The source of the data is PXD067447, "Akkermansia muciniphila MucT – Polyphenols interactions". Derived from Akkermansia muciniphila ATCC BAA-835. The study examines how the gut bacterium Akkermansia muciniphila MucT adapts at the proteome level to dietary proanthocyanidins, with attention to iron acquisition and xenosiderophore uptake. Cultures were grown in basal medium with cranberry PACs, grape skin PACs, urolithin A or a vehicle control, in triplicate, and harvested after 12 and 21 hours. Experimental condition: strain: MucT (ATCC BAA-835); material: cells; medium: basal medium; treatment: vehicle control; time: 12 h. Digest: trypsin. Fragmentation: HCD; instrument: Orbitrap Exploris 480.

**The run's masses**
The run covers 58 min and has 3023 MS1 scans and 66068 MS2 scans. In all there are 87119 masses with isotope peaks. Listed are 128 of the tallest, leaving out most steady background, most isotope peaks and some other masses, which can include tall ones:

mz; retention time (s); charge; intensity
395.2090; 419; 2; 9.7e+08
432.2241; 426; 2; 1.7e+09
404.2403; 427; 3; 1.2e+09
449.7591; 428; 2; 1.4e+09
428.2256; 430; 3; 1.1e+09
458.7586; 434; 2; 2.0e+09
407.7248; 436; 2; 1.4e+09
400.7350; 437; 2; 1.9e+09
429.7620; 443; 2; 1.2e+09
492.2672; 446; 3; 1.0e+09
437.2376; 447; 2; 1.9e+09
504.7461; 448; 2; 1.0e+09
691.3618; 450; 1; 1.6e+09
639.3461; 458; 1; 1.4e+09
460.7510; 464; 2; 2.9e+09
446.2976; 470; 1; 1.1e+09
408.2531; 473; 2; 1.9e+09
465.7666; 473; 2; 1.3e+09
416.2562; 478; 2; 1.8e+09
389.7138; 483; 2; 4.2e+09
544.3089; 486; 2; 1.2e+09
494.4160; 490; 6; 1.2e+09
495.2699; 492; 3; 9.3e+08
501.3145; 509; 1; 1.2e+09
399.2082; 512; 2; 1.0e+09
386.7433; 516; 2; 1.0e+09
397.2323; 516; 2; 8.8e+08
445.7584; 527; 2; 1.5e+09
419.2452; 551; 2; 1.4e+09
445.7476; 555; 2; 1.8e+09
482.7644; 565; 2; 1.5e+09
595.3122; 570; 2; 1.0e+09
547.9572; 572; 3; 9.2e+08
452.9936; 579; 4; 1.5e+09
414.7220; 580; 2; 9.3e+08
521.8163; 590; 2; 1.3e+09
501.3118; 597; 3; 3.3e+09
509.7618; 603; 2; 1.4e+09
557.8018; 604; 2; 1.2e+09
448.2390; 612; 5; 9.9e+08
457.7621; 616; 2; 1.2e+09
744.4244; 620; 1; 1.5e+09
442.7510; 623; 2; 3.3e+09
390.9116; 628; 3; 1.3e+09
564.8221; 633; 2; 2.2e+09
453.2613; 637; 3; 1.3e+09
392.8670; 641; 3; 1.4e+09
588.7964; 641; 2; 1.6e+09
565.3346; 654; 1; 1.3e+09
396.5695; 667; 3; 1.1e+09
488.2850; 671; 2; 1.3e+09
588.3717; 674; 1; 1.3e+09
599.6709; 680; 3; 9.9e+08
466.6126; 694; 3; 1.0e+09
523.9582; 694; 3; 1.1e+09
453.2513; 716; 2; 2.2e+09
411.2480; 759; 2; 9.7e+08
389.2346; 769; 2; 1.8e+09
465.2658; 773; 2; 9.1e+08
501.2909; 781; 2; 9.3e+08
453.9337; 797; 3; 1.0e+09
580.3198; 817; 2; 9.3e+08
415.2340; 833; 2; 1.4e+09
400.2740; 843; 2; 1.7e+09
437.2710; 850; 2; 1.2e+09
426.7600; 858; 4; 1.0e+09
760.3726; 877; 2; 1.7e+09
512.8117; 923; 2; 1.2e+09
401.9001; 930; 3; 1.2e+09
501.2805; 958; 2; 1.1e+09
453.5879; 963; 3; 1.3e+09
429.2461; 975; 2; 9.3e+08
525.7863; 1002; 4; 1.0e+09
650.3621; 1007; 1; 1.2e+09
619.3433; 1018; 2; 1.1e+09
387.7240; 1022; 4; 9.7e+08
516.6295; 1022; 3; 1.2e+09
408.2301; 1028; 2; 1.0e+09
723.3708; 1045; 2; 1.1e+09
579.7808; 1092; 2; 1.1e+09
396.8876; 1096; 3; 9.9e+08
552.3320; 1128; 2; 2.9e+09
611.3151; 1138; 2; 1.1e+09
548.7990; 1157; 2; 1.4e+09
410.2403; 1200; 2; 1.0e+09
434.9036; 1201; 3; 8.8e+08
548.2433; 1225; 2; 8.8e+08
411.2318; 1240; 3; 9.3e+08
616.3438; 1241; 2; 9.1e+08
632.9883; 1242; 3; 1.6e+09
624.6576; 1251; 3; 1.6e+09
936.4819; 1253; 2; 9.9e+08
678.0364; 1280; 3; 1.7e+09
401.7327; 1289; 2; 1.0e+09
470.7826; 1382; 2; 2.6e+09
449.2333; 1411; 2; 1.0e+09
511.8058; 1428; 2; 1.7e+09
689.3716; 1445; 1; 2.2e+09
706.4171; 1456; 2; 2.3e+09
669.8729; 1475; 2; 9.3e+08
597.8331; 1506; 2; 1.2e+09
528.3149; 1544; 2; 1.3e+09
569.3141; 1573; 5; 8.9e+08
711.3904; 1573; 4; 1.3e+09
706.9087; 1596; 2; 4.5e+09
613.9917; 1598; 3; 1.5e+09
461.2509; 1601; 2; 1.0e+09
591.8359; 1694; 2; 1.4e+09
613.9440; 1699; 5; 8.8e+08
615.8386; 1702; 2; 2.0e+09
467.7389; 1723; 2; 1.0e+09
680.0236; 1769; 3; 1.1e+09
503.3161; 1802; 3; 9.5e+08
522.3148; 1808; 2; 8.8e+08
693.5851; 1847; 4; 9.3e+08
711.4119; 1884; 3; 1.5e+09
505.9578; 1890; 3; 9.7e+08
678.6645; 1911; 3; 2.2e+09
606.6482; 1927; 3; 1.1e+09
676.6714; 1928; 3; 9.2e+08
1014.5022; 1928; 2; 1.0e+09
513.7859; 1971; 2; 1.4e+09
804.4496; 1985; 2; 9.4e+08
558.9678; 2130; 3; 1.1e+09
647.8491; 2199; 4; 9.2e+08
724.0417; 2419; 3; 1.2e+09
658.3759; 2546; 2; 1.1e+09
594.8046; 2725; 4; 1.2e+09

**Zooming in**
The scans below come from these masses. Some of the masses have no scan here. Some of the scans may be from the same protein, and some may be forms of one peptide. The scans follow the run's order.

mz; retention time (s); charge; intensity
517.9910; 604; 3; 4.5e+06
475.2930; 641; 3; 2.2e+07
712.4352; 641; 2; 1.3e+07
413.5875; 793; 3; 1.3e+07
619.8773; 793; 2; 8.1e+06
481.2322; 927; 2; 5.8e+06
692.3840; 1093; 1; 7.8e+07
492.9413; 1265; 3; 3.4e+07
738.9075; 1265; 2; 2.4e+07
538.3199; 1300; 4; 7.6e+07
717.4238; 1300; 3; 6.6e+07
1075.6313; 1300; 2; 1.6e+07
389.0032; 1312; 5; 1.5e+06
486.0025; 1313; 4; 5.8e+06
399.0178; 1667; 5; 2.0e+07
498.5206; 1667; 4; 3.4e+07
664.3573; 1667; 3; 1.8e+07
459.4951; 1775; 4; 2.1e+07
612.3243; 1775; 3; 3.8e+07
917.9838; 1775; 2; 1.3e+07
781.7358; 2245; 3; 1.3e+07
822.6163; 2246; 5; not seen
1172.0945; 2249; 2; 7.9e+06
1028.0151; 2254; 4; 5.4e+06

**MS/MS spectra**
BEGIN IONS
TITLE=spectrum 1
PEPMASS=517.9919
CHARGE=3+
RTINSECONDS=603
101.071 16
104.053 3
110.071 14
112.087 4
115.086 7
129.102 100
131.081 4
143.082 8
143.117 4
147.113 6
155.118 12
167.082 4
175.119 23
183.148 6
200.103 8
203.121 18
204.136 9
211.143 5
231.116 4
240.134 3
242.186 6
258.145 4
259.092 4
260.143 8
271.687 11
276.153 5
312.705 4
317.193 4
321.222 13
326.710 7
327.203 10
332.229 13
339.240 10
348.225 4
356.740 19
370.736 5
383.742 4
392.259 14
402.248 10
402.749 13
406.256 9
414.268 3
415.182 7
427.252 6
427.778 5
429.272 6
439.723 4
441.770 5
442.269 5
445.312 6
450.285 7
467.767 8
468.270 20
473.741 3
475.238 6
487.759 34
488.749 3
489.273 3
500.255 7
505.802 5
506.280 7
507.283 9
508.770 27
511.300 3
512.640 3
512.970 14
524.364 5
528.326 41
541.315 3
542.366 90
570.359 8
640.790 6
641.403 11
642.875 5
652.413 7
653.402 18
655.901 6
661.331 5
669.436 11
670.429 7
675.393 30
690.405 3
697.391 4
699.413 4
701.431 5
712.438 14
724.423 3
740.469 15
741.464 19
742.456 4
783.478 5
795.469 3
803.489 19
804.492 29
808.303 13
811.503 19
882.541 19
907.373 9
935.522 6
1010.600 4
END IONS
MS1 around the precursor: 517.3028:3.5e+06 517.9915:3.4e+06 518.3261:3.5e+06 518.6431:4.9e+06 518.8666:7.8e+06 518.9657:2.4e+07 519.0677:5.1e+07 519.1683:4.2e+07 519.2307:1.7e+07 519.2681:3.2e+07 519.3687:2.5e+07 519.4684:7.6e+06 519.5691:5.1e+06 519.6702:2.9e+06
Ion assignments:
* 147.113 = y1 +K
* 204.136 = y2 +G
* 332.229 = y3 +K
* 445.312 = y4 +L
* 542.366 = y5 +P
* 271.687 = y5 2+
* 670.429 = y6 +Q
* 741.464 = y7 +A
* 442.269 = y9 2+ +AA
* 655.901 = y13 2+
* 712.438 = y14 2+ +L
* 242.186 = b2 +KL
* 570.359 = b5 +KEA
* 669.436 = b6 +V
* 740.469 = b7 +A
* 370.736 = b7 2+
* 811.503 = b8 +A
* 406.256 = b8 2+
* 882.541 = b9 +A
* 441.770 = b9 2+
* 1010.600 = b10 +Q
* 505.802 = b10 2+
* 129.102 = y1-H2O
* 653.402 = y6-NH3
* 327.203 = y6-NH3 2+
* 724.423 = y7-NH3
* 795.469 = y8-NH3
* 652.413 = b6-NH3
* 326.710 = b6-NH3 2+
* 339.240 = internal PLK
* 101.071 = Q immonium
Likeliest peptide: KLKEAVAAAQPLKGK - 0.99

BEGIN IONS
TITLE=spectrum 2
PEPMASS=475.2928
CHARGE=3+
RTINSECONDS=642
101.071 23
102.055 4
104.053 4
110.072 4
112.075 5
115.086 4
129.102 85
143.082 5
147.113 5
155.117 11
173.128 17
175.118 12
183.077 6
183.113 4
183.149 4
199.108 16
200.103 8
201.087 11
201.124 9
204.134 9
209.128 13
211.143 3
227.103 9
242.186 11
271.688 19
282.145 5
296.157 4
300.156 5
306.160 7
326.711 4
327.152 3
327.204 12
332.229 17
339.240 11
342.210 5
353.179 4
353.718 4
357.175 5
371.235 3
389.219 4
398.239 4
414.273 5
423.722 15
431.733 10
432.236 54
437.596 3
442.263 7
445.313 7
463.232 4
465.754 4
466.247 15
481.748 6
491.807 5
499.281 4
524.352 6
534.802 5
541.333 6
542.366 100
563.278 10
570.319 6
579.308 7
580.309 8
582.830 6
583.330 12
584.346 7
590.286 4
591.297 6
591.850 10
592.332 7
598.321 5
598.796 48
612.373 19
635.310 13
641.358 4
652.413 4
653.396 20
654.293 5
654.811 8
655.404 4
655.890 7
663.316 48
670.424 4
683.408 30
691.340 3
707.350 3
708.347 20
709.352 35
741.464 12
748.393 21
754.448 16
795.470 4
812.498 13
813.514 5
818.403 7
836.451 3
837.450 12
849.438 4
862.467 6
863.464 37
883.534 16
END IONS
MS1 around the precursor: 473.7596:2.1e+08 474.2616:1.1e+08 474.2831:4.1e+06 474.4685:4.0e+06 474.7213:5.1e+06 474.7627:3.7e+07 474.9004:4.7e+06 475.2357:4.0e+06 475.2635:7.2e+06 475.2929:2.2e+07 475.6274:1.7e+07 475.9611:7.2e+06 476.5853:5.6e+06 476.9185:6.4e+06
Compared with scan 1, the neutral mass is about 128.10 Da lighter. The peaks in common include that scan's y2, y3, y4, y5, y5 2+, y6, y7 and y13 2+. Shifted by that mass, divided by the ion's charge: scan 1's b5 to 442.263 (b4 here), b6 to 541.333 (b5 here), b7 to 612.373 (b6 here), b8 to 683.408 (b7 here), b8 2+ to 342.210 (b7 2+ here).
Ion assignments:
* 147.113 = y1 +K
* 204.134 = y2 +G
* 332.229 = y3 +K
* 445.313 = y4 +L
* 542.366 = y5 +P
* 271.688 = y5 2+
* 670.424 = y6 +Q
* 741.464 = y7 +A
* 812.498 = y8 +A
* 883.534 = y9 +A
* 491.807 = y10 2+ +V
* 591.850 = y12 2+ +EA
* 655.890 = y13 2+ +K
* 437.596 = y13 3+
* 242.186 = b2 +LK
* 371.235 = b3 +E
* 442.263 = b4 +A
* 541.333 = b5 +V
* 612.373 = b6 +A
* 683.408 = b7 +A
* 342.210 = b7 2+
* 754.448 = b8 +A
* 129.102 = y1-H2O
* 653.396 = y6-NH3
* 327.204 = y6-NH3 2+
* 795.470 = y8-NH3
* 398.239 = y8-NH3 2+
* 583.330 = y12-NH3 2+
* 414.273 = a4
* 282.145 = internal EAV-H2O
* 300.156 = internal EAV
* 339.240 = internal PLK
* 101.071 = Q immonium
* 102.055 = E immonium
Likeliest peptide: LKEAVAAAQPLKGK - 0.99

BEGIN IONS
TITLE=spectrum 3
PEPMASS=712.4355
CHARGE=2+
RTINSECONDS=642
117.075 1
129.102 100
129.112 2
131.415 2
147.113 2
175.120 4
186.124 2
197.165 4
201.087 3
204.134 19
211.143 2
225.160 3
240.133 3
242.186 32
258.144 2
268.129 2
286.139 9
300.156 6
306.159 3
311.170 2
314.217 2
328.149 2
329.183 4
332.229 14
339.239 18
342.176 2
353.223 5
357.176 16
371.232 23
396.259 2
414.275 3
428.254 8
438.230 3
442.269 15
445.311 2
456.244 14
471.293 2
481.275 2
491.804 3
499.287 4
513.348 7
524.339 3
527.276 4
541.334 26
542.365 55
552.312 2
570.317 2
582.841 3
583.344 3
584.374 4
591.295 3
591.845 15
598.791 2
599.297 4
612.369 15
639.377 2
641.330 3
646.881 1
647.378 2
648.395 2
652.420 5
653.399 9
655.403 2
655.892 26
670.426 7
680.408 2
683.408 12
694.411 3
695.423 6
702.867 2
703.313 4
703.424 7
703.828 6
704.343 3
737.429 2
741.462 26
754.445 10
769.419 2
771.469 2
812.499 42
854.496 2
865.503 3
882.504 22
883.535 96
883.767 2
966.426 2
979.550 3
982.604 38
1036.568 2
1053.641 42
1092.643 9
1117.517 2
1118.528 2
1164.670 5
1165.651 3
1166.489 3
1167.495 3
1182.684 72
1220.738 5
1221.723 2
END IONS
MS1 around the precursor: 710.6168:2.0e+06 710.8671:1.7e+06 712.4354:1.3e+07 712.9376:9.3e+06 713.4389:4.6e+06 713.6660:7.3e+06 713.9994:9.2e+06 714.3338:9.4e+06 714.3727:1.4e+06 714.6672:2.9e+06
The same neutral mass as scan 2, at another charge and at about the same time. Shared peaks include scan 2's y5, y6, y7, y8, y9, y10 2+, y12 2+ and y13 2+.
Ion assignments:
* 147.113 = y1 +K
* 204.134 = y2 +G
* 332.229 = y3 +K
* 445.311 = y4 +L
* 542.365 = y5 +P
* 670.426 = y6 +Q
* 741.462 = y7 +A
* 812.499 = y8 +A
* 883.535 = y9 +A
* 982.604 = y10 +V
* 491.804 = y10 2+
* 1053.641 = y11 +A
* 1182.684 = y12 +E
* 591.845 = y12 2+
* 655.892 = y13 2+ +K
* 242.186 = b2 +LK
* 371.232 = b3 +E
* 442.269 = b4 +A
* 541.334 = b5 +V
* 612.369 = b6 +A
* 683.408 = b7 +A
* 754.445 = b8 +A
* 882.504 = b9 +Q
* 979.550 = b10 +P
* 1092.643 = b11 +L
* 1220.738 = b12 +K
* 639.377 = b13 2+ +G
* 129.102 = y1-H2O
* 186.124 = y2-H2O
* 314.217 = y3-H2O
* 653.399 = y6-NH3
* 1164.670 = y12-H2O
* 1165.651 = y12-NH3
* 582.841 = y12-H2O 2+
* 646.881 = y13-H2O 2+
* 647.378 = y13-NH3 2+
* 225.160 = b2-NH3
* 481.275 = b10-H2O 2+
* 584.374 = a6
* 703.424 = parent-H2O 2+
* 201.087 = internal EA
* 211.143 = internal PL
* 240.133 = internal KE-H2O
* 258.144 = internal KE
* 300.156 = internal EAV
* 311.170 = internal KEA-H2O
* 329.183 = internal KEA
* 339.239 = internal PLK
* 342.176 = internal AAAQ
* 396.259 = internal PLKG
* 583.344 = y12-H2O 2+ isotope
Likeliest peptide: LKEAVAAAQPLKGK - 0.99

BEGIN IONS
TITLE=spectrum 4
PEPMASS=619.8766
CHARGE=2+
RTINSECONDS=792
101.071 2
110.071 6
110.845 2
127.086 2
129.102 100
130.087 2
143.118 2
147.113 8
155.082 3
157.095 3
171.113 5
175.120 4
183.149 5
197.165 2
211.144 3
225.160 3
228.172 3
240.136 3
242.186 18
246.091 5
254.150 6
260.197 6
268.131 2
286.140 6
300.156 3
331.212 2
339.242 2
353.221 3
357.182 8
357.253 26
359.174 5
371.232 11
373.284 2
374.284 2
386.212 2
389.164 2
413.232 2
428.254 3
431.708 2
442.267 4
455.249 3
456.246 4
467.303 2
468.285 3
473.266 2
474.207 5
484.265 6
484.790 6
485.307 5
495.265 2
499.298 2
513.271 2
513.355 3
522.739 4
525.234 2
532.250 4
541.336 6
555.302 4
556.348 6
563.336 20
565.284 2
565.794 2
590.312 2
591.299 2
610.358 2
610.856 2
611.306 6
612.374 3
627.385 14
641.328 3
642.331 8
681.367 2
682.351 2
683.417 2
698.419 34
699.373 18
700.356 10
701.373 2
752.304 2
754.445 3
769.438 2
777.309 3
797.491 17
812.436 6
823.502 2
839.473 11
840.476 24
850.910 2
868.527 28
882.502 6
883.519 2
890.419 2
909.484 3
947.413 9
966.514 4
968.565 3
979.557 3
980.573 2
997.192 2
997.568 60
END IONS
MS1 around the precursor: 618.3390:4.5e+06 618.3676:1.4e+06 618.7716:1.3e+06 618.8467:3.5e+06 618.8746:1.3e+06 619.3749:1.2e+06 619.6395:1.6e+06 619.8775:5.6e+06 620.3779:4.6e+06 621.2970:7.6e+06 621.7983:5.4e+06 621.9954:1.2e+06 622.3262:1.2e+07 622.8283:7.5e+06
Relative to scan 3, the neutral mass is about 185.12 Da lighter. The peaks in common include that scan's b4, b5, b6, b7, b8, b9, b10 and y1. Moved by the same mass: scan 3's y4 to 260.197 (y2 here), y5 to 357.253 (y3 here), y6 to 485.307 (y4 here), y7 to 556.348 (y5 here), y8 to 627.385 (y6 here).
Ion assignments:
* 147.113 = y1 +K
* 260.197 = y2 +L
* 357.253 = y3 +P
* 485.307 = y4 +Q
* 556.348 = y5 +A
* 627.385 = y6 +A
* 698.419 = y7 +A
* 797.491 = y8 +V
* 868.527 = y9 +A
* 997.568 = y10 +E
* 563.336 = y11 2+ +K
* 242.186 = b2 +LK
* 371.232 = b3 +E
* 442.267 = b4 +A
* 541.336 = b5 +V
* 612.374 = b6 +A
* 683.417 = b7 +A
* 754.445 = b8 +A
* 882.502 = b9 +Q
* 979.557 = b10 +P
* 129.102 = y1-H2O
* 130.087 = y1-NH3
* 339.242 = y3-H2O
* 468.285 = y4-NH3
* 610.358 = y6-NH3
* 225.160 = b2-NH3
* 353.221 = b3-H2O
* 143.118 = internal AV-CO
* 171.113 = internal AV
* 183.149 = internal PL-CO
* 211.144 = internal PL
* 300.156 = internal EAV
* 428.254 = internal KEAV
* 101.071 = Q immonium
Likeliest peptide: LKEAVAAAQPLK - 0.99
Probably co-isolated: GVCQHHDLGPLGSAAHTR/3 at m/z 619.30, with y1 175.120, y4 484.265, y5 555.302, y6 642.331, b7 777.309, y8 812.436, b9 947.413, y10 966.514

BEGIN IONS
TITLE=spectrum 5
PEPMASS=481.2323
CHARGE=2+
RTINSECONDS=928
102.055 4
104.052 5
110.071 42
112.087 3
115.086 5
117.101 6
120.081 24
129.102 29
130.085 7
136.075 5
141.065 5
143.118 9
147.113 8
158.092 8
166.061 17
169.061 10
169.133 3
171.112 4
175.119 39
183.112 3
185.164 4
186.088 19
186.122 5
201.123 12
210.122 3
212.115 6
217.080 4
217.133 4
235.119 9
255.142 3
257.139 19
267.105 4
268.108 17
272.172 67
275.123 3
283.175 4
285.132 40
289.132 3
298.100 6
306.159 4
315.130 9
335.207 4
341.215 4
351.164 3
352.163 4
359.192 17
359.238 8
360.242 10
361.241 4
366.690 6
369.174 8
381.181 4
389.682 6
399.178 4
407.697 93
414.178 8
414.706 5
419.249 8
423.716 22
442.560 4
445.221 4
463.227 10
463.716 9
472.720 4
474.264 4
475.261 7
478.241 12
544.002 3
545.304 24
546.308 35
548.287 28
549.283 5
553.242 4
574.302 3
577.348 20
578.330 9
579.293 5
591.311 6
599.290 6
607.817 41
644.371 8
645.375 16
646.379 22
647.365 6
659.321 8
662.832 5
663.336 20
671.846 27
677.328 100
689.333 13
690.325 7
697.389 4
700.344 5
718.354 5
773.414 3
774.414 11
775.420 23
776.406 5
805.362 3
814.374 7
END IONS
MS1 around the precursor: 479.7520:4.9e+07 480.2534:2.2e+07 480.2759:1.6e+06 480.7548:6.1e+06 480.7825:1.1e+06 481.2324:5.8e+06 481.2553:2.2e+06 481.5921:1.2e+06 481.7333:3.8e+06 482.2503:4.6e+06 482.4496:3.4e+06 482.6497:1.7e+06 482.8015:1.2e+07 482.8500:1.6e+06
Ion assignments:
* 175.119 = y1 +R
* 306.159 = y2 +M
* 548.287 = y4 +EL
* 677.328 = y5 +E
* 407.697 = y6 2+ +H
* 285.132 = b2 +FH
* 414.178 = b3 +E
* 158.092 = y1-NH3
* 289.132 = y2-NH3
* 659.321 = y5-H2O
* 257.139 = a2
* 472.720 = parent-NH3 2+
* 102.055 = E immonium
* 104.052 = M immonium
* 110.071 = H immonium
* 112.087 = R-NH3 immonium
* 120.081 = F immonium
Likeliest peptide: FHEELMR - 0.99
Probably co-isolated: ANEVADAIR/2 at m/z 479.75, with b2 186.088, b3 315.130, y3 359.238, y4 474.264, y5 545.304, y6 644.371, y7 773.414

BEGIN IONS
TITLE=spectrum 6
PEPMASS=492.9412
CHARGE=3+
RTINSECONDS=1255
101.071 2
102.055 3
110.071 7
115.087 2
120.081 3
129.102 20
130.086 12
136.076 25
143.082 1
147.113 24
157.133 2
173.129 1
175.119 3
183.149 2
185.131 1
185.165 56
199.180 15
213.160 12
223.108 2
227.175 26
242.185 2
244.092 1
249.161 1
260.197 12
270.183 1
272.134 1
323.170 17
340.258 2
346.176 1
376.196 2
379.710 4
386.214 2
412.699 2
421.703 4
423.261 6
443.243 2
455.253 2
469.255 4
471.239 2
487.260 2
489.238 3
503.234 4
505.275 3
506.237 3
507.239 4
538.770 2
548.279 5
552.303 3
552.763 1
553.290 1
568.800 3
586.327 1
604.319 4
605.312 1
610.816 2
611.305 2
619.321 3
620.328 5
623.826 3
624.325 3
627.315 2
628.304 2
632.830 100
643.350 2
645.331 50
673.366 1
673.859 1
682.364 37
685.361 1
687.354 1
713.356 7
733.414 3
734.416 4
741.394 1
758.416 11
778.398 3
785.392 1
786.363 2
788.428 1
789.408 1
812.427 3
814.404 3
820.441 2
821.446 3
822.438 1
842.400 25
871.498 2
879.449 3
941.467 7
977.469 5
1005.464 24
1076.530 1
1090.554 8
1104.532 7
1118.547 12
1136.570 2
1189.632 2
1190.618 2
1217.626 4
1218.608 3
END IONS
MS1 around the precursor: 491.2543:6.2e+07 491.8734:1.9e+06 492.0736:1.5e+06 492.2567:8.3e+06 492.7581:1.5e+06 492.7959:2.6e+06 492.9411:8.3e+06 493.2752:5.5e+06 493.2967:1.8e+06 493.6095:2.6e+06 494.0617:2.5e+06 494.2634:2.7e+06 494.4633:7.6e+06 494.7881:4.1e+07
Ion assignments:
* 147.113 = y1 +K
* 260.197 = y2 +L
* 423.261 = y3 +Y
* 552.303 = y4 +E
* 778.398 = y6 +PE
* 879.449 = y7 +T
* 568.800 = y9 2+ +TR
* 604.319 = y10 2+ +A
* 632.830 = y11 2+ +G
* 682.364 = y12 2+ +V
* 213.160 = b2 +IV
* 270.183 = b3 +G
* 1217.626 = b11
* 129.102 = y1-H2O
* 130.086 = y1-NH3
* 1189.632 = y10-H2O
* 623.826 = y11-H2O 2+
* 185.165 = a2
* 242.185 = a3
* 487.260 = parent-NH3 3+
* 386.214 = internal GATR
* 102.055 = E immonium
* 136.076 = Y immonium
* 624.325 = y11-H2O 2+ isotope
Likeliest peptide: IVGATRTPEEYLK - 0.99

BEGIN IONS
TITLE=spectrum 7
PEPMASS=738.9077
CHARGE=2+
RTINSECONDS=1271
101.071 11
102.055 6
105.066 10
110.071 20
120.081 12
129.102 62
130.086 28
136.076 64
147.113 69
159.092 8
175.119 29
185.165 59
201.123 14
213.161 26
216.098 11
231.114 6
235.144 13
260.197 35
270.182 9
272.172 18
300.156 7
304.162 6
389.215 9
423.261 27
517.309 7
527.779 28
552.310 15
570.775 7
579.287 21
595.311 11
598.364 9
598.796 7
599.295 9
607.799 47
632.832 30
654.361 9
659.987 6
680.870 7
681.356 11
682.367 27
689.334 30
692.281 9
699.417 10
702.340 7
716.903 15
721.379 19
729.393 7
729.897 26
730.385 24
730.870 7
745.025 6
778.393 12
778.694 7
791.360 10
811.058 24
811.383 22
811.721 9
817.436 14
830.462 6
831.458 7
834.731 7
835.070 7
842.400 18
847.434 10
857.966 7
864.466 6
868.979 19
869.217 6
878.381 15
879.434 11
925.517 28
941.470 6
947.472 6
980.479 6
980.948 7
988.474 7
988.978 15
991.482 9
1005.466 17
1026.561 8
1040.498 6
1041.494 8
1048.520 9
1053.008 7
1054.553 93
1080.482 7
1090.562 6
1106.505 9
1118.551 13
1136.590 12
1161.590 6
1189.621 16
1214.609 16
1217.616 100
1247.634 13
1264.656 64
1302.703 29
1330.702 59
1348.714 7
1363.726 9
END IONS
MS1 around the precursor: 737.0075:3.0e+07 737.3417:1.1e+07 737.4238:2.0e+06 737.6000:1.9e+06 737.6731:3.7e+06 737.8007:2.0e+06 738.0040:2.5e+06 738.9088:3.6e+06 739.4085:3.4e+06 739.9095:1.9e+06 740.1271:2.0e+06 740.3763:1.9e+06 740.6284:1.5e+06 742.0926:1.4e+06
Same neutral mass as scan 6, at another charge and at about the same time. The peaks in common include that scan's y1, y2, y3, y4, y6, y7, y11 2+ and y12 2+.
Ion assignments:
* 147.113 = y1 +K
* 260.197 = y2 +L
* 423.261 = y3 +Y
* 552.310 = y4 +E
* 681.356 = y5 +E
* 778.393 = y6 +P
* 879.434 = y7 +T
* 1136.590 = y9 +TR
* 1264.656 = y11 +GA
* 632.832 = y11 2+
* 1363.726 = y12 +V
* 682.367 = y12 2+
* 213.161 = b2 +IV
* 270.182 = b3 +G
* 598.364 = b6 +ATR
* 699.417 = b7 +T
* 925.517 = b9 +PE
* 1054.553 = b10 +E
* 527.779 = b10 2+
* 1217.616 = b11 +Y
* 1330.702 = b12 +L
* 129.102 = y1-H2O
* 130.086 = y1-NH3
* 1189.621 = y10-H2O
* 595.311 = y10-H2O 2+
* 1247.634 = y11-NH3
* 185.165 = a2
* 1026.561 = a10
* 1302.703 = a12
* 729.897 = parent-H2O 2+
* 730.385 = parent-NH3 2+
* 102.055 = E immonium
* 136.076 = Y immonium
Likeliest peptide: IVGATRTPEEYLK - 0.99

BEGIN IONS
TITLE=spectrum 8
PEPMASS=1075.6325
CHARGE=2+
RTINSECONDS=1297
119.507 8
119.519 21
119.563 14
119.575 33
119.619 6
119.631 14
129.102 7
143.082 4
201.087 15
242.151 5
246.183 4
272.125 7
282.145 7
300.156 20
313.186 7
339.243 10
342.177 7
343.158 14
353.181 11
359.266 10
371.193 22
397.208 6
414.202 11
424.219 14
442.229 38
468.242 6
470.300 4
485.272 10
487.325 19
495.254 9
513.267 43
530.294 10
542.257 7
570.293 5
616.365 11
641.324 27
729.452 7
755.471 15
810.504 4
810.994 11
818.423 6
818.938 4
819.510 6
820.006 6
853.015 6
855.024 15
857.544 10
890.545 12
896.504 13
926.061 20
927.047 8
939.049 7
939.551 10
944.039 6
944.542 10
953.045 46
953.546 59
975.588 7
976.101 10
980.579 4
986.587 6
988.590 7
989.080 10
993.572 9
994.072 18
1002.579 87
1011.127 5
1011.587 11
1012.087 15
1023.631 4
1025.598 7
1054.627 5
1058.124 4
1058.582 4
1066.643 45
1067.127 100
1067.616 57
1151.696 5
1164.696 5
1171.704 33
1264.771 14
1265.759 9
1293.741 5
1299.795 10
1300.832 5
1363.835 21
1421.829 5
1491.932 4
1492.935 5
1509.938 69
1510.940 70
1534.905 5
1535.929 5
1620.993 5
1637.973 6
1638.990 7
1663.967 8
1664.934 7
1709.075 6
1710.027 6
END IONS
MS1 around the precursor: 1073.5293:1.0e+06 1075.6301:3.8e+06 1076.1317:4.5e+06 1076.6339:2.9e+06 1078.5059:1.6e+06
Ion assignments:
* 246.183 = y2 +VK
* 359.266 = y3 +L
* 487.325 = y4 +Q
* 616.365 = y5 +E
* 729.452 = y6 +L
* 857.544 = y7 +K
* 986.587 = y8 +E
* 1171.704 = y10 +GK
* 1299.795 = y11 +K
* 1509.938 = y13 +PL
* 755.471 = y13 2+
* 1637.973 = y14 +Q
* 819.510 = y14 2+
* 855.024 = y15 2+ +A
* 890.545 = y16 2+ +A
* 926.061 = y17 2+ +A
* 975.588 = y18 2+ +V
* 1011.127 = y19 2+ +A
* 201.087 = b2 +EA
* 300.156 = b3 +V
* 371.193 = b4 +A
* 442.229 = b5 +A
* 513.267 = b6 +A
* 641.324 = b7 +Q
* 1421.829 = b14
* 1534.905 = b15 +L
* 1663.967 = b16 +E
* 896.504 = b17 2+ +Q
* 953.045 = b18 2+ +L
* 1002.579 = b19 2+ +V
* 129.102 = y1-H2O
* 470.300 = y4-NH3
* 1491.932 = y13-H2O
* 1492.935 = y13-NH3
* 1620.993 = y14-NH3
* 810.504 = y14-H2O 2+
* 810.994 = y14-NH3 2+
* 282.145 = b3-H2O
* 353.181 = b4-H2O
* 424.219 = b5-H2O
* 495.254 = b6-H2O
* 944.039 = b18-H2O 2+
* 944.542 = b18-NH3 2+
* 993.572 = b19-H2O 2+
* 994.072 = b19-NH3 2+
* 485.272 = a6
* 1066.643 = parent-H2O 2+
* 1067.127 = parent-NH3 2+
* 143.082 = internal AA
* 242.151 = internal QL
* 313.186 = internal AVAA
* 342.177 = internal AAAQ
* 820.006 = y14 2+ isotope
* 953.546 = b18 2+ isotope
* 1510.940 = y13 isotope
* 1638.990 = y14 isotope
Likeliest peptide: EAVAAAQPLKGKEKLEQLVK - 0.99

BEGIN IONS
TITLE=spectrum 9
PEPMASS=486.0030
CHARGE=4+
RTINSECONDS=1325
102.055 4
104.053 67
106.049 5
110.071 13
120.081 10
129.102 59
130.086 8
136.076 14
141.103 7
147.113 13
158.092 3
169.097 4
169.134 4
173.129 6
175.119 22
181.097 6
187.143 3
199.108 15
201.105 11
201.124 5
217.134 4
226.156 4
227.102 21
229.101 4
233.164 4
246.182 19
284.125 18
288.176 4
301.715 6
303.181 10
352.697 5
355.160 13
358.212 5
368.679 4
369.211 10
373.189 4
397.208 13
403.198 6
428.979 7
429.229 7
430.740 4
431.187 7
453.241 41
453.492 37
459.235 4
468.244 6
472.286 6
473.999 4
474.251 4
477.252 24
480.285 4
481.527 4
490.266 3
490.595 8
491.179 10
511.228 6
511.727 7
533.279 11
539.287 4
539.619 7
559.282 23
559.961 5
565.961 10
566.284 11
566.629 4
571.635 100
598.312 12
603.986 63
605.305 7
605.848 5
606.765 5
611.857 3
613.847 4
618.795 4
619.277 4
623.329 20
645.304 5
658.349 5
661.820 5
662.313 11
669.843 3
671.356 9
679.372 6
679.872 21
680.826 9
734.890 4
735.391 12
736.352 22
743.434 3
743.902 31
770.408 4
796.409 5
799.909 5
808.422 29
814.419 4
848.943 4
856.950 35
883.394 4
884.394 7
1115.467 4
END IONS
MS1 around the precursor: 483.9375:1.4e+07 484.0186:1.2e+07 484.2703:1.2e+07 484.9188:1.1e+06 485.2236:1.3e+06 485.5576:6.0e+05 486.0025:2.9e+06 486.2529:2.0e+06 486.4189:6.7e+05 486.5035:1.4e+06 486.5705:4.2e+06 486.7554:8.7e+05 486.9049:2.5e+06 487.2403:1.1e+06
Ion assignments:
* 175.119 = y1 +R
* 288.176 = y4 2+ +LMR
* 352.697 = y5 2+ +E
* 559.282 = y8 2+ +FHE
* 373.189 = y8 3+
* 623.329 = y9 2+ +K
* 679.872 = y10 2+ +L
* 743.902 = y11 2+ +Q
* 808.422 = y12 2+ +E
* 539.287 = y12 3+
* 856.950 = y13 2+ +P
* 571.635 = y13 3+
* 428.979 = y13 4+
* 603.986 = y14 3+ +P
* 453.241 = y14 4+
* 229.101 = b2 +MP
* 158.092 = y1-NH3
* 671.356 = y10-NH3 2+
* 734.890 = y11-H2O 2+
* 735.391 = y11-NH3 2+
* 799.909 = y12-NH3 2+
* 477.252 = b8-H2O 2+
* 201.105 = a2
* 199.108 = internal PE-CO
* 227.102 = internal PE
* 355.160 = internal PEQ
* 468.244 = internal PEQL
* 102.055 = E immonium
* 104.053 = M immonium
* 110.071 = H immonium
* 120.081 = F immonium
* 429.229 = y13 4+ isotope
* 453.492 = y14 4+ isotope
* 539.619 = y12 3+ isotope
Likeliest peptide: MPPEQLKFHEELMRR - 0.99

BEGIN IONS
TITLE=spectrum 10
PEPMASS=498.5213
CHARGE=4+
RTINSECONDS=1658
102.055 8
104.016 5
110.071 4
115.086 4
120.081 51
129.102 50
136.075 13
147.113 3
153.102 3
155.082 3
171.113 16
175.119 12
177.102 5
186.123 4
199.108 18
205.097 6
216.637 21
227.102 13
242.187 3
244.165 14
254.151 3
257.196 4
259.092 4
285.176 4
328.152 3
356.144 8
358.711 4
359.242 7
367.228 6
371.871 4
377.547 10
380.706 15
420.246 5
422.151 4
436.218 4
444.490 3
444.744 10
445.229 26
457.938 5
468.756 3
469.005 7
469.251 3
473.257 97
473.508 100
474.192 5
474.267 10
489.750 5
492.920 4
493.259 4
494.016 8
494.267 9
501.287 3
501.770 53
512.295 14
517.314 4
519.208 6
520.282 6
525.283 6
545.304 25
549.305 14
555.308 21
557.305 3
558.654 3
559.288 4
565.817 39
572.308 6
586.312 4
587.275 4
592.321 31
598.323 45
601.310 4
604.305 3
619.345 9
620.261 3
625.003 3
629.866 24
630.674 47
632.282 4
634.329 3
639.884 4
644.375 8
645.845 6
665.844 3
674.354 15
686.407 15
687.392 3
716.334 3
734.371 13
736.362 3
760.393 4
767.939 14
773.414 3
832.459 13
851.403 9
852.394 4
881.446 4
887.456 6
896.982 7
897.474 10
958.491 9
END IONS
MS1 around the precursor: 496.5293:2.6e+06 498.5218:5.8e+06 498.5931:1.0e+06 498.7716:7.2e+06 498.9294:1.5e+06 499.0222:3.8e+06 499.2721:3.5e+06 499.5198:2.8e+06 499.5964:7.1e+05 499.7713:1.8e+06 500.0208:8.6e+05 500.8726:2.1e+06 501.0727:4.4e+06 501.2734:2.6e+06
Ion assignments:
* 175.119 = y1 +R
* 216.637 = y3 2+ +TR
* 380.706 = y7 2+
* 445.229 = y8 2+ +E
* 501.770 = y9 2+ +L
* 565.817 = y10 2+ +K
* 377.547 = y10 3+
* 629.866 = y11 2+ +K
* 420.246 = y11 3+
* 686.407 = y12 2+ +L
* 457.938 = y12 3+
* 767.939 = y13 2+ +Y
* 512.295 = y13 3+
* 832.459 = y14 2+ +E
* 555.308 = y14 3+
* 896.982 = y15 2+ +E
* 598.323 = y15 3+
* 630.674 = y16 3+ +P
* 473.257 = y16 4+
* 199.108 = b2 +TP
* 328.152 = b3 +E
* 620.261 = b5 +EY
* 601.310 = y5-NH3
* 436.218 = y8-H2O 2+
* 493.259 = y9-NH3 2+
* 557.305 = y10-NH3 2+
* 171.113 = a2
* 494.016 = parent-H2O 4+
* 494.267 = parent-NH3 4+
* 356.144 = internal PEE
* 519.208 = internal PEEY
* 102.055 = E immonium
* 136.075 = Y immonium
* 473.508 = y16 4+ isotope
Likeliest peptide: TPEEYLKKLEAAGETRR - 0.99
Probably co-isolated: KKPYPFDVFEPK/3 at m/z 498.94, with y1 147.113, y2 244.165, b2 257.196, b4 517.314, y5 619.345, y6 734.371, y7 881.446

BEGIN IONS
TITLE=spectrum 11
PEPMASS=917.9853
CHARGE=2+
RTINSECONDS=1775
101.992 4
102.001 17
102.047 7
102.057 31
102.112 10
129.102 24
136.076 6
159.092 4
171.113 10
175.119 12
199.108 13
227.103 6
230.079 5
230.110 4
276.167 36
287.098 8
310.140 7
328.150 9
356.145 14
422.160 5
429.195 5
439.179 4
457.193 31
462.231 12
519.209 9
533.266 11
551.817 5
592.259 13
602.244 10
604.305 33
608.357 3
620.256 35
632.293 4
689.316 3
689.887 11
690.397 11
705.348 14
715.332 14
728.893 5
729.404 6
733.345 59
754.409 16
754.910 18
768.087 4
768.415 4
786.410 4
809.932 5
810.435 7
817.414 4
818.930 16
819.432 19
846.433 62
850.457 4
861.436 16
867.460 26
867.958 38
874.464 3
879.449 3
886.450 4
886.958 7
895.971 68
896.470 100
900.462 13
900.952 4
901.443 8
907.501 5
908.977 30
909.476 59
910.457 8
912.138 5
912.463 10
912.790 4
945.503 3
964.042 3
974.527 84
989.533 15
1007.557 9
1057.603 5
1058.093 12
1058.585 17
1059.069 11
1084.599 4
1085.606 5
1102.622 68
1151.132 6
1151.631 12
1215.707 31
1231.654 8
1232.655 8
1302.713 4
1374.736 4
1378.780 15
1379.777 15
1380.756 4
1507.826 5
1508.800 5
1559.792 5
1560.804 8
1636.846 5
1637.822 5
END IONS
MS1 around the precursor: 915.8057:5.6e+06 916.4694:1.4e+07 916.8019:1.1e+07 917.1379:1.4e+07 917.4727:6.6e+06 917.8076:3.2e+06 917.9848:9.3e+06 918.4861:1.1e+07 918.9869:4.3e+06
Against scan 10, the neutral mass is about 156.10 Da lighter. Shared peaks include that scan's b2, b3, b5 and y1. Moved by the same mass, divided by the ion's charge: that scan's y12 2+ to 608.357 (y11 2+ here), y13 2+ to 689.887 (y12 2+ here), y14 2+ to 754.409 (y13 2+ here), y15 2+ to 818.930 (y14 2+ here).
Ion assignments:
* 175.119 = y1 +R
* 276.167 = y2 +T
* 462.231 = y4 +GE
* 533.266 = y5 +A
* 604.305 = y6 +A
* 846.433 = y8 +LE
* 974.527 = y9 +K
* 1215.707 = y11 +LK
* 608.357 = y11 2+
* 1378.780 = y12 +Y
* 689.887 = y12 2+
* 1507.826 = y13 +E
* 754.409 = y13 2+
* 1636.846 = y14 +E
* 818.930 = y14 2+
* 867.460 = y15 2+ +P
* 199.108 = b2 +TP
* 328.150 = b3 +E
* 457.193 = b4 +E
* 620.256 = b5 +Y
* 733.345 = b6 +L
* 861.436 = b7 +K
* 989.533 = b8 +K
* 1102.622 = b9 +L
* 551.817 = b9 2+
* 1231.654 = b10 +E
* 1559.792 = b14
* 809.932 = y14-H2O 2+
* 310.140 = b3-H2O
* 439.179 = b4-H2O
* 602.244 = b5-H2O
* 715.332 = b6-H2O
* 1084.599 = b9-H2O
* 171.113 = a2
* 429.195 = a4
* 592.259 = a5
* 705.348 = a6
* 908.977 = parent-H2O 2+
* 909.476 = parent-NH3 2+
* 227.103 = internal PE
* 356.145 = internal PEE
* 519.209 = internal PEEY
* 632.293 = internal PEEYL
* 102.057 = E immonium
* 136.076 = Y immonium
* 754.910 = y13 2+ isotope
* 810.435 = y14-H2O 2+ isotope
* 819.432 = y14 2+ isotope
* 867.958 = y15 2+ isotope
* 1085.606 = b9-H2O isotope
* 1232.655 = b10 isotope
* 1379.777 = y12 isotope
* 1560.804 = b14 isotope
Likeliest peptide: TPEEYLKKLEAAGETR - 0.99

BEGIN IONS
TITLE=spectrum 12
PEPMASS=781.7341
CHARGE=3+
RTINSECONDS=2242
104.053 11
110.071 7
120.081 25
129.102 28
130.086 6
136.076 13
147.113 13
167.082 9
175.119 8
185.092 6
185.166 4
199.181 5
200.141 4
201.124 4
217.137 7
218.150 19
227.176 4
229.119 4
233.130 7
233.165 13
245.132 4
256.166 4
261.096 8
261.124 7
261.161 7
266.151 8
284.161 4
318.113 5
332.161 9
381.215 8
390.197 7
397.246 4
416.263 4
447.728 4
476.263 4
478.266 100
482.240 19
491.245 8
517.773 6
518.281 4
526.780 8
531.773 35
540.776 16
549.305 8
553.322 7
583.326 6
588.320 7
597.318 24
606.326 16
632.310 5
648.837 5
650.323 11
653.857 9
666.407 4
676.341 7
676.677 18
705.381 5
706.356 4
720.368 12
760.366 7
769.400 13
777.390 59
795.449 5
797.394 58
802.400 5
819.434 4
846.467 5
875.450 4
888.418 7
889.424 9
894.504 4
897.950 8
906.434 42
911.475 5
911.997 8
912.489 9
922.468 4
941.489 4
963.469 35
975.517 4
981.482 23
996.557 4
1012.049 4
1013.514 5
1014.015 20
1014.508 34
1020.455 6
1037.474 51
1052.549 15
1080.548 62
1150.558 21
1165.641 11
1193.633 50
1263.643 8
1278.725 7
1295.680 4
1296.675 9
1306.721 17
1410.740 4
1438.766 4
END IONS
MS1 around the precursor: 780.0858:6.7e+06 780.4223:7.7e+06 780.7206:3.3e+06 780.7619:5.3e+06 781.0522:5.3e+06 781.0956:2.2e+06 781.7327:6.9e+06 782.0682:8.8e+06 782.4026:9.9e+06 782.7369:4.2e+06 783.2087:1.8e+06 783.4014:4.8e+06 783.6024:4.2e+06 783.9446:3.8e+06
Ion assignments:
* 147.113 = y1 +K
* 218.150 = y2 +A
* 381.215 = y3 +Y
* 478.266 = y4 +P
* 549.305 = y5 +A
* 606.326 = y6 +G
* 720.368 = y7 +N
* 777.390 = y8 +G
* 906.434 = y9 +E
* 1037.474 = y10 +M
* 1150.558 = y11 +L
* 1263.643 = y12 +L
* 476.263 = b4
* 650.323 = b6 +SS
* 797.394 = b7 +F
* 447.728 = b8 2+ +P
* 981.482 = b9 +S
* 491.245 = b9 2+
* 1080.548 = b10 +V
* 540.776 = b10 2+
* 1193.633 = b11 +L
* 597.318 = b11 2+
* 1306.721 = b12 +L
* 653.857 = b12 2+
* 897.950 = b17 2+
* 129.102 = y1-H2O
* 130.086 = y1-NH3
* 200.141 = y2-H2O
* 201.124 = y2-NH3
* 760.366 = y8-NH3
* 888.418 = y9-H2O
* 1020.455 = y10-NH3
* 632.310 = b6-H2O
* 390.197 = b7-H2O 2+
* 963.469 = b9-H2O
* 482.240 = b9-H2O 2+
* 531.773 = b10-H2O 2+
* 588.320 = b11-H2O 2+
* 769.400 = a7
* 1052.549 = a10
* 1165.641 = a11
* 1278.725 = a12
* 167.082 = internal PS-H2O
* 185.092 = internal PS
* 199.181 = internal LL-CO
* 217.137 = internal LM-CO
* 227.176 = internal LL
* 233.130 = internal PY-CO
* 245.132 = internal LM
* 261.124 = internal PY
* 266.151 = internal PSV-H2O
* 284.161 = internal PSV
* 318.113 = internal MEG
* 332.161 = internal SFP
* 397.246 = internal PSVL
* 104.053 = M immonium
* 120.081 = F immonium
* 136.076 = Y immonium
Likeliest peptide: RYGVSSFPSVLLMEGNGAPYAK - 0.99
Probably co-isolated: LFESEVVEIGDQTVEIHGIAR/3 at m/z 781.07, with y1 175.119, b2 261.161, y4 416.263, y5 553.322, y6 666.407, y7 795.449, y12 1295.680

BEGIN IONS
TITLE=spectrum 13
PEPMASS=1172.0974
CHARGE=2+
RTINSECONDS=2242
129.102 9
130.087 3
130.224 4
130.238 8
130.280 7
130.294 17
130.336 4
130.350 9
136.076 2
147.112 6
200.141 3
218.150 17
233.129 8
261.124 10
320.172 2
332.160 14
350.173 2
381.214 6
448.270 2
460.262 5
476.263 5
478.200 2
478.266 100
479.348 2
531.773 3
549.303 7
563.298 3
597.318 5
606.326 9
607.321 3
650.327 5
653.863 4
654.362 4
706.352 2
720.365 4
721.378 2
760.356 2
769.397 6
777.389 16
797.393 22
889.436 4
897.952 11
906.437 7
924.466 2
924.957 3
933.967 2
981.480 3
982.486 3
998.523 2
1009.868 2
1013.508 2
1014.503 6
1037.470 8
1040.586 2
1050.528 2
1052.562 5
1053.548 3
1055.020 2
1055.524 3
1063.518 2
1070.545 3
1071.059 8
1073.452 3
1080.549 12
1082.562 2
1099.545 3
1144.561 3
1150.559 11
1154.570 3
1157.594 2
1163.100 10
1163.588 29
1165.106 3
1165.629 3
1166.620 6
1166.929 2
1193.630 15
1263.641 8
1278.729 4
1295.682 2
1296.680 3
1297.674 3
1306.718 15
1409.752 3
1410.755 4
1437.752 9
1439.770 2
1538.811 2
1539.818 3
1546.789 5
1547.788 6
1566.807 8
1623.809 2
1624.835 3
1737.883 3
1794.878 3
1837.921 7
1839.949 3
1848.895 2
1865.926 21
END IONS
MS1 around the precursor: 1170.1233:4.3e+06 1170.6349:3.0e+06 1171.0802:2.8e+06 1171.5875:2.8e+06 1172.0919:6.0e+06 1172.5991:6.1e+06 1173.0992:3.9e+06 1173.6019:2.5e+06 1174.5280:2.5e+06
Same neutral mass as scan 12, in a different charge state and at about the same time. Shared peaks include that scan's y5, y6, y7, y8, y9, y10, y11 and y12.
Ion assignments:
* 147.112 = y1 +K
* 218.150 = y2 +A
* 381.214 = y3 +Y
* 478.266 = y4 +P
* 549.303 = y5 +A
* 606.326 = y6 +G
* 720.365 = y7 +N
* 777.389 = y8 +G
* 906.437 = y9 +E
* 1037.470 = y10 +M
* 1150.559 = y11 +L
* 1263.641 = y12 +L
* 1546.789 = y15 +PSV
* 320.172 = b2 +RY
* 476.263 = b4 +GV
* 563.298 = b5 +S
* 650.327 = b6 +S
* 797.393 = b7 +F
* 981.480 = b9 +PS
* 1080.549 = b10 +V
* 1193.630 = b11 +L
* 597.318 = b11 2+
* 1306.718 = b12 +L
* 653.863 = b12 2+
* 1437.752 = b13 +M
* 1566.807 = b14 +E
* 1623.809 = b15 +G
* 1737.883 = b16 +N
* 1794.878 = b17 +G
* 897.952 = b17 2+
* 1865.926 = b18 +A
* 1063.518 = b20 2+ +PY
* 129.102 = y1-H2O
* 130.087 = y1-NH3
* 200.141 = y2-H2O
* 760.356 = y8-NH3
* 889.436 = b17-NH3 2+
* 1848.895 = b18-NH3
* 924.466 = b18-H2O 2+
* 924.957 = b18-NH3 2+
* 1055.020 = b20-NH3 2+
* 448.270 = a4
* 769.397 = a7
* 1278.729 = a12
* 1538.811 = a14
* 1837.921 = a18
* 1163.100 = parent-H2O 2+
* 1163.588 = parent-NH3 2+
* 233.129 = internal PY-CO
* 261.124 = internal PY
* 332.160 = internal SFP
* 136.076 = Y immonium
* 654.362 = b12 2+ isotope
* 1055.524 = b20-NH3 2+ isotope
* 1539.818 = a14 isotope
* 1547.788 = y15 isotope
Likeliest peptide: RYGVSSFPSVLLMEGNGAPYAK - 0.99

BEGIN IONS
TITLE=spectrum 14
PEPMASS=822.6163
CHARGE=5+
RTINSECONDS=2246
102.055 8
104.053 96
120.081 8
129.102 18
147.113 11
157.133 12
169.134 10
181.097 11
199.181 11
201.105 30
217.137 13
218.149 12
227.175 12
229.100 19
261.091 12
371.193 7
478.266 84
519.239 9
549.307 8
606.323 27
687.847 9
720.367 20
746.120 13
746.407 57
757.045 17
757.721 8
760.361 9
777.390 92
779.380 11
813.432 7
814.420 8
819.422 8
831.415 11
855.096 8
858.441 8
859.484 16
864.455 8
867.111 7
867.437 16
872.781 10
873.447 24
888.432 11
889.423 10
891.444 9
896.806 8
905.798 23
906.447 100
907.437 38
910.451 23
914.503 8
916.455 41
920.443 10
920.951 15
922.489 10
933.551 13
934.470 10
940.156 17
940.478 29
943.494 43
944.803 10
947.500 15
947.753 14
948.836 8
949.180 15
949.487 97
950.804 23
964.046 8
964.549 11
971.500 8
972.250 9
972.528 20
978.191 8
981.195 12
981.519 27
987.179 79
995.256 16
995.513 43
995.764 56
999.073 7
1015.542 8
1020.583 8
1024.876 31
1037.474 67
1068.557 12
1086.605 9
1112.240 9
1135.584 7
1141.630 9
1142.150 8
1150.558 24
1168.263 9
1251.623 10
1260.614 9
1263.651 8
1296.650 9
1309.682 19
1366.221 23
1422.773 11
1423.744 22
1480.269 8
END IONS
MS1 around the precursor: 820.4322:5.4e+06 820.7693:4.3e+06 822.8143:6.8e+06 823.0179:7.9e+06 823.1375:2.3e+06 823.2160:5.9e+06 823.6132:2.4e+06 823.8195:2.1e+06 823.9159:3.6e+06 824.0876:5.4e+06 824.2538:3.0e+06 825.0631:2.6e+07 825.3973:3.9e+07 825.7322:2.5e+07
Relative to scan 12, this peptide measures about 1765.86 Da heavier. Recurring here: that scan's y5, y6, y7, y8, y9, y10, y11 and y12. Shifted by that mass, divided by the ion's charge: that scan's b11 2+ to 1480.269 (b25 2+ here).
Ion assignments:
* 147.113 = y1 +K
* 218.149 = y2 +A
* 478.266 = y4 +PY
* 549.307 = y5 +A
* 606.323 = y6 +G
* 720.367 = y7 +N
* 777.390 = y8 +G
* 906.447 = y9 +E
* 1037.474 = y10 +M
* 519.239 = y10 2+
* 1150.558 = y11 +L
* 1263.651 = y12 +L
* 934.470 = y18 2+
* 229.100 = b2 +MP
* 971.500 = b8
* 855.096 = b21 3+
* 916.455 = b23 3+ +PS
* 949.487 = b24 3+ +V
* 1480.269 = b25 2+ +L
* 987.179 = b25 3+
* 1024.876 = b26 3+ +L
* 1068.557 = b27 3+ +M
* 129.102 = y1-H2O
* 760.361 = y8-NH3
* 888.432 = y9-H2O
* 889.423 = y9-NH3
* 201.105 = a2
* 199.181 = internal LL-CO
* 227.175 = internal LL
* 261.091 = internal ME
* 371.193 = internal EQL
* 102.055 = E immonium
* 104.053 = M immonium
* 120.081 = F immonium
Likeliest peptide: MPPEQLKFHEELMRRYGVSSFPSVLLMEGNGAPYAK - 0.90

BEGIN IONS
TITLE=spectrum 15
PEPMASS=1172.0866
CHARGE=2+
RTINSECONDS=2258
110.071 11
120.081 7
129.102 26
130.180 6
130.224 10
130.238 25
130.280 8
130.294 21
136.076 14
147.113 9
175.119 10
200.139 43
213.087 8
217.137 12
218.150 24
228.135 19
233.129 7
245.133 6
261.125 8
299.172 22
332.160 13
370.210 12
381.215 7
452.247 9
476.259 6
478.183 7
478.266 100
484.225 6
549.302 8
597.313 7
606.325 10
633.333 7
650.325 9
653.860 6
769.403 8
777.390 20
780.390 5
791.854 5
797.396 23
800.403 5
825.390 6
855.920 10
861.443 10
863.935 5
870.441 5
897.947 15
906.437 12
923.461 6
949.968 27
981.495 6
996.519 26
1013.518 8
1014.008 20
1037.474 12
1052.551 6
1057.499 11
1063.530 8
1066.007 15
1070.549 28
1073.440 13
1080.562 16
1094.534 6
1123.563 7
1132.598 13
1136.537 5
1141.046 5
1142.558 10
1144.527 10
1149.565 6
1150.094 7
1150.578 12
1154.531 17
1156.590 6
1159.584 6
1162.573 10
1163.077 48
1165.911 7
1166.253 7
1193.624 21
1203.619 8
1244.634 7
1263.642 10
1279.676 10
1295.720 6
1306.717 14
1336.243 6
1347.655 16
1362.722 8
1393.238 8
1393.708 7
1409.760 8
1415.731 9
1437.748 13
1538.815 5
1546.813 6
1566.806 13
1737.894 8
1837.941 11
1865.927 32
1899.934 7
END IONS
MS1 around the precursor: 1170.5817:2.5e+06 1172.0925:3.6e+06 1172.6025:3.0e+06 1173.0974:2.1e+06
The same precursor as scan 13 and at about the same time. Shared peaks include scan 13's y5, y6, y8, y9, y10, y11, y12 and y15.
Ion assignments:
* 147.113 = y1 +K
* 218.150 = y2 +A
* 381.215 = y3 +Y
* 478.266 = y4 +P
* 549.302 = y5 +A
* 606.325 = y6 +G
* 777.390 = y8 +GN
* 906.437 = y9 +E
* 1037.474 = y10 +M
* 1150.578 = y11 +L
* 1263.642 = y12 +L
* 1362.722 = y13 +V
* 1546.813 = y15 +PS
* 476.259 = b4
* 650.325 = b6 +SS
* 797.396 = b7 +F
* 981.495 = b9 +PS
* 1080.562 = b10 +V
* 1193.624 = b11 +L
* 597.313 = b11 2+
* 1306.717 = b12 +L
* 653.860 = b12 2+
* 1437.748 = b13 +M
* 1566.806 = b14 +E
* 1737.894 = b16 +GN
* 897.947 = b17 2+ +G
* 1865.927 = b18 +A
* 1063.530 = b20 2+ +PY
* 129.102 = y1-H2O
* 200.139 = y2-H2O
* 769.403 = a7
* 1052.551 = a10
* 1409.760 = a13
* 1538.815 = a14
* 1837.941 = a18
* 1163.077 = parent-H2O 2+
* 217.137 = internal LM-CO
* 233.129 = internal PY-CO
* 245.133 = internal LM
* 261.125 = internal PY
* 332.160 = internal SFP
* 120.081 = F immonium
* 136.076 = Y immonium
Likeliest peptide: RYGVSSFPSVLLMEGNGAPYAK - 0.90

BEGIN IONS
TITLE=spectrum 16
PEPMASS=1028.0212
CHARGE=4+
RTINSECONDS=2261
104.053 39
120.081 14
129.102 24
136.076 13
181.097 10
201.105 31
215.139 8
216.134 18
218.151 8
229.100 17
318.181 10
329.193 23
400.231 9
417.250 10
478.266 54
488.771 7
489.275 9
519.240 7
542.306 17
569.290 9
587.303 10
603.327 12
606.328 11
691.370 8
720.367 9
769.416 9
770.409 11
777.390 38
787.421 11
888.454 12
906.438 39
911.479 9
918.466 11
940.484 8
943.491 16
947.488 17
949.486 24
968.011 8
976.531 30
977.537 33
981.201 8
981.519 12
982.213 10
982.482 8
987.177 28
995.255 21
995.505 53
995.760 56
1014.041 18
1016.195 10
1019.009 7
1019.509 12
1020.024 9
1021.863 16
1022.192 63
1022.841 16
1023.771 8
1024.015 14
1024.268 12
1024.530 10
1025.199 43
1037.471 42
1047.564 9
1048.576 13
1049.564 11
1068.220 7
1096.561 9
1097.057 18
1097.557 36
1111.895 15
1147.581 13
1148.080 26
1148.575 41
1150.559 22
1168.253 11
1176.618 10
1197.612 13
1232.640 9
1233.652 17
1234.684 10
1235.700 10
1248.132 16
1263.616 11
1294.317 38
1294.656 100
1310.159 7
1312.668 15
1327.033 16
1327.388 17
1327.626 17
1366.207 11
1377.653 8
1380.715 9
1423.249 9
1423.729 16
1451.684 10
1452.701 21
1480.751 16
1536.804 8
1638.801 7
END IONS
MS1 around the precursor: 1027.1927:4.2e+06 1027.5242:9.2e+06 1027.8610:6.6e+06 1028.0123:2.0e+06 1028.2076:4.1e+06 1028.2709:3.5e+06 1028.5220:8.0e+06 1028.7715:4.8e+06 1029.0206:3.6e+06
The same neutral mass as scan 14, at another charge and at about the same time. The peaks in common include that scan's y4, y6, y7, y8, y9, y10, y10 2+ and y11.
Ion assignments:
* 218.151 = y2 +AK
* 478.266 = y4 +PY
* 606.328 = y6 +GA
* 720.367 = y7 +N
* 777.390 = y8 +G
* 906.438 = y9 +E
* 1037.471 = y10 +M
* 519.240 = y10 2+
* 1150.559 = y11 +L
* 1263.616 = y12 +L
* 1294.317 = y34 3+
* 995.255 = y35 4+ +P
* 229.100 = b2 +MP
* 1423.729 = b24 2+
* 949.486 = b24 3+
* 987.177 = b25 3+ +L
* 1536.804 = b26 2+ +L
* 129.102 = y1-H2O
* 201.105 = a2
* 1023.771 = parent-NH3 4+
* 104.053 = M immonium
* 120.081 = F immonium
* 136.076 = Y immonium
* 995.505 = y35 4+ isotope
* 995.760 = y35 4+ 2nd isotope
* 1024.015 = parent-NH3 4+ isotope
* 1024.268 = parent-NH3 4+ 2nd isotope
* 1294.656 = y34 3+ isotope
Likeliest peptide: MPPEQLKFHEELMRRYGVSSFPSVLLMEGNGAPYAK - 0.90
Probably co-isolated: EISKETVTPYFIEYFGQAPTHVAAAPGR/3 at m/z 1027.19, with y3 329.193, y4 400.231, y6 542.306, b5 587.303, b7 787.421, y10 976.531, y11 1047.564

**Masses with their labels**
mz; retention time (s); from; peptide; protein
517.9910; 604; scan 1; KLKEAVAAAQPLKGK; Thioredoxin domain (B2UN47)
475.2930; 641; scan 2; LKEAVAAAQPLKGK; Thioredoxin domain (B2UN47)
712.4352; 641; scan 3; LKEAVAAAQPLKGK; Thioredoxin domain (B2UN47)
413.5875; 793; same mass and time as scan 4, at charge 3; LKEAVAAAQPLK; Thioredoxin domain (B2UN47)
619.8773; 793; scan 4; LKEAVAAAQPLK; Thioredoxin domain (B2UN47)
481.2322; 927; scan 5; FHEELMR; Thioredoxin domain (B2UN47)
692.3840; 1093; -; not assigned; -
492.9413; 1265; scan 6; IVGATRTPEEYLK; Thioredoxin domain (B2UN47)
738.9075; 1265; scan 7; IVGATRTPEEYLK; Thioredoxin domain (B2UN47)
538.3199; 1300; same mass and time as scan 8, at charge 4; EAVAAAQPLKGKEKLEQLVK; Thioredoxin domain (B2UN47)
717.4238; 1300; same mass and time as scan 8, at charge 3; EAVAAAQPLKGKEKLEQLVK; Thioredoxin domain (B2UN47)
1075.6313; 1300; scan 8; EAVAAAQPLKGKEKLEQLVK; Thioredoxin domain (B2UN47)
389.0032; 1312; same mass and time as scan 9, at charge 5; MPPEQLKFHEELMRR; Thioredoxin domain (B2UN47)
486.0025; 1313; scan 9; MPPEQLKFHEELMRR; Thioredoxin domain (B2UN47)
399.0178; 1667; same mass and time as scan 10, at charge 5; TPEEYLKKLEAAGETRR; Thioredoxin domain (B2UN47)
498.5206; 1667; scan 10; TPEEYLKKLEAAGETRR; Thioredoxin domain (B2UN47)
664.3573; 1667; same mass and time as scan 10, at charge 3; TPEEYLKKLEAAGETRR; Thioredoxin domain (B2UN47)
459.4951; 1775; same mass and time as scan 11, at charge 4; TPEEYLKKLEAAGETR; Thioredoxin domain (B2UN47)
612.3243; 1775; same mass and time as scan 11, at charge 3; TPEEYLKKLEAAGETR; Thioredoxin domain (B2UN47)
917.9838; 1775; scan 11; TPEEYLKKLEAAGETR; Thioredoxin domain (B2UN47)
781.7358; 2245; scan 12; RYGVSSFPSVLLMEGNGAPYAK; Thioredoxin domain (B2UN47)
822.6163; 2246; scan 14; MPPEQLKFHEELMRRYGVSSFPSVLLMEGNGAPYAK; Thioredoxin domain (B2UN47)
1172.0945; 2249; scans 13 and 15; RYGVSSFPSVLLMEGNGAPYAK; Thioredoxin domain (B2UN47)
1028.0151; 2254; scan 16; MPPEQLKFHEELMRRYGVSSFPSVLLMEGNGAPYAK; Thioredoxin domain (B2UN47)

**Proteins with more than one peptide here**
- Scans 1, 2, 3, 4, 5, 6, 7, 8, 9, 10, 11, 12, 13, 14, 15 and 16: 11 peptides of Thioredoxin domain (Amuc_1841, B2UN47). These scans cover residues 93-174 of its 314 residues.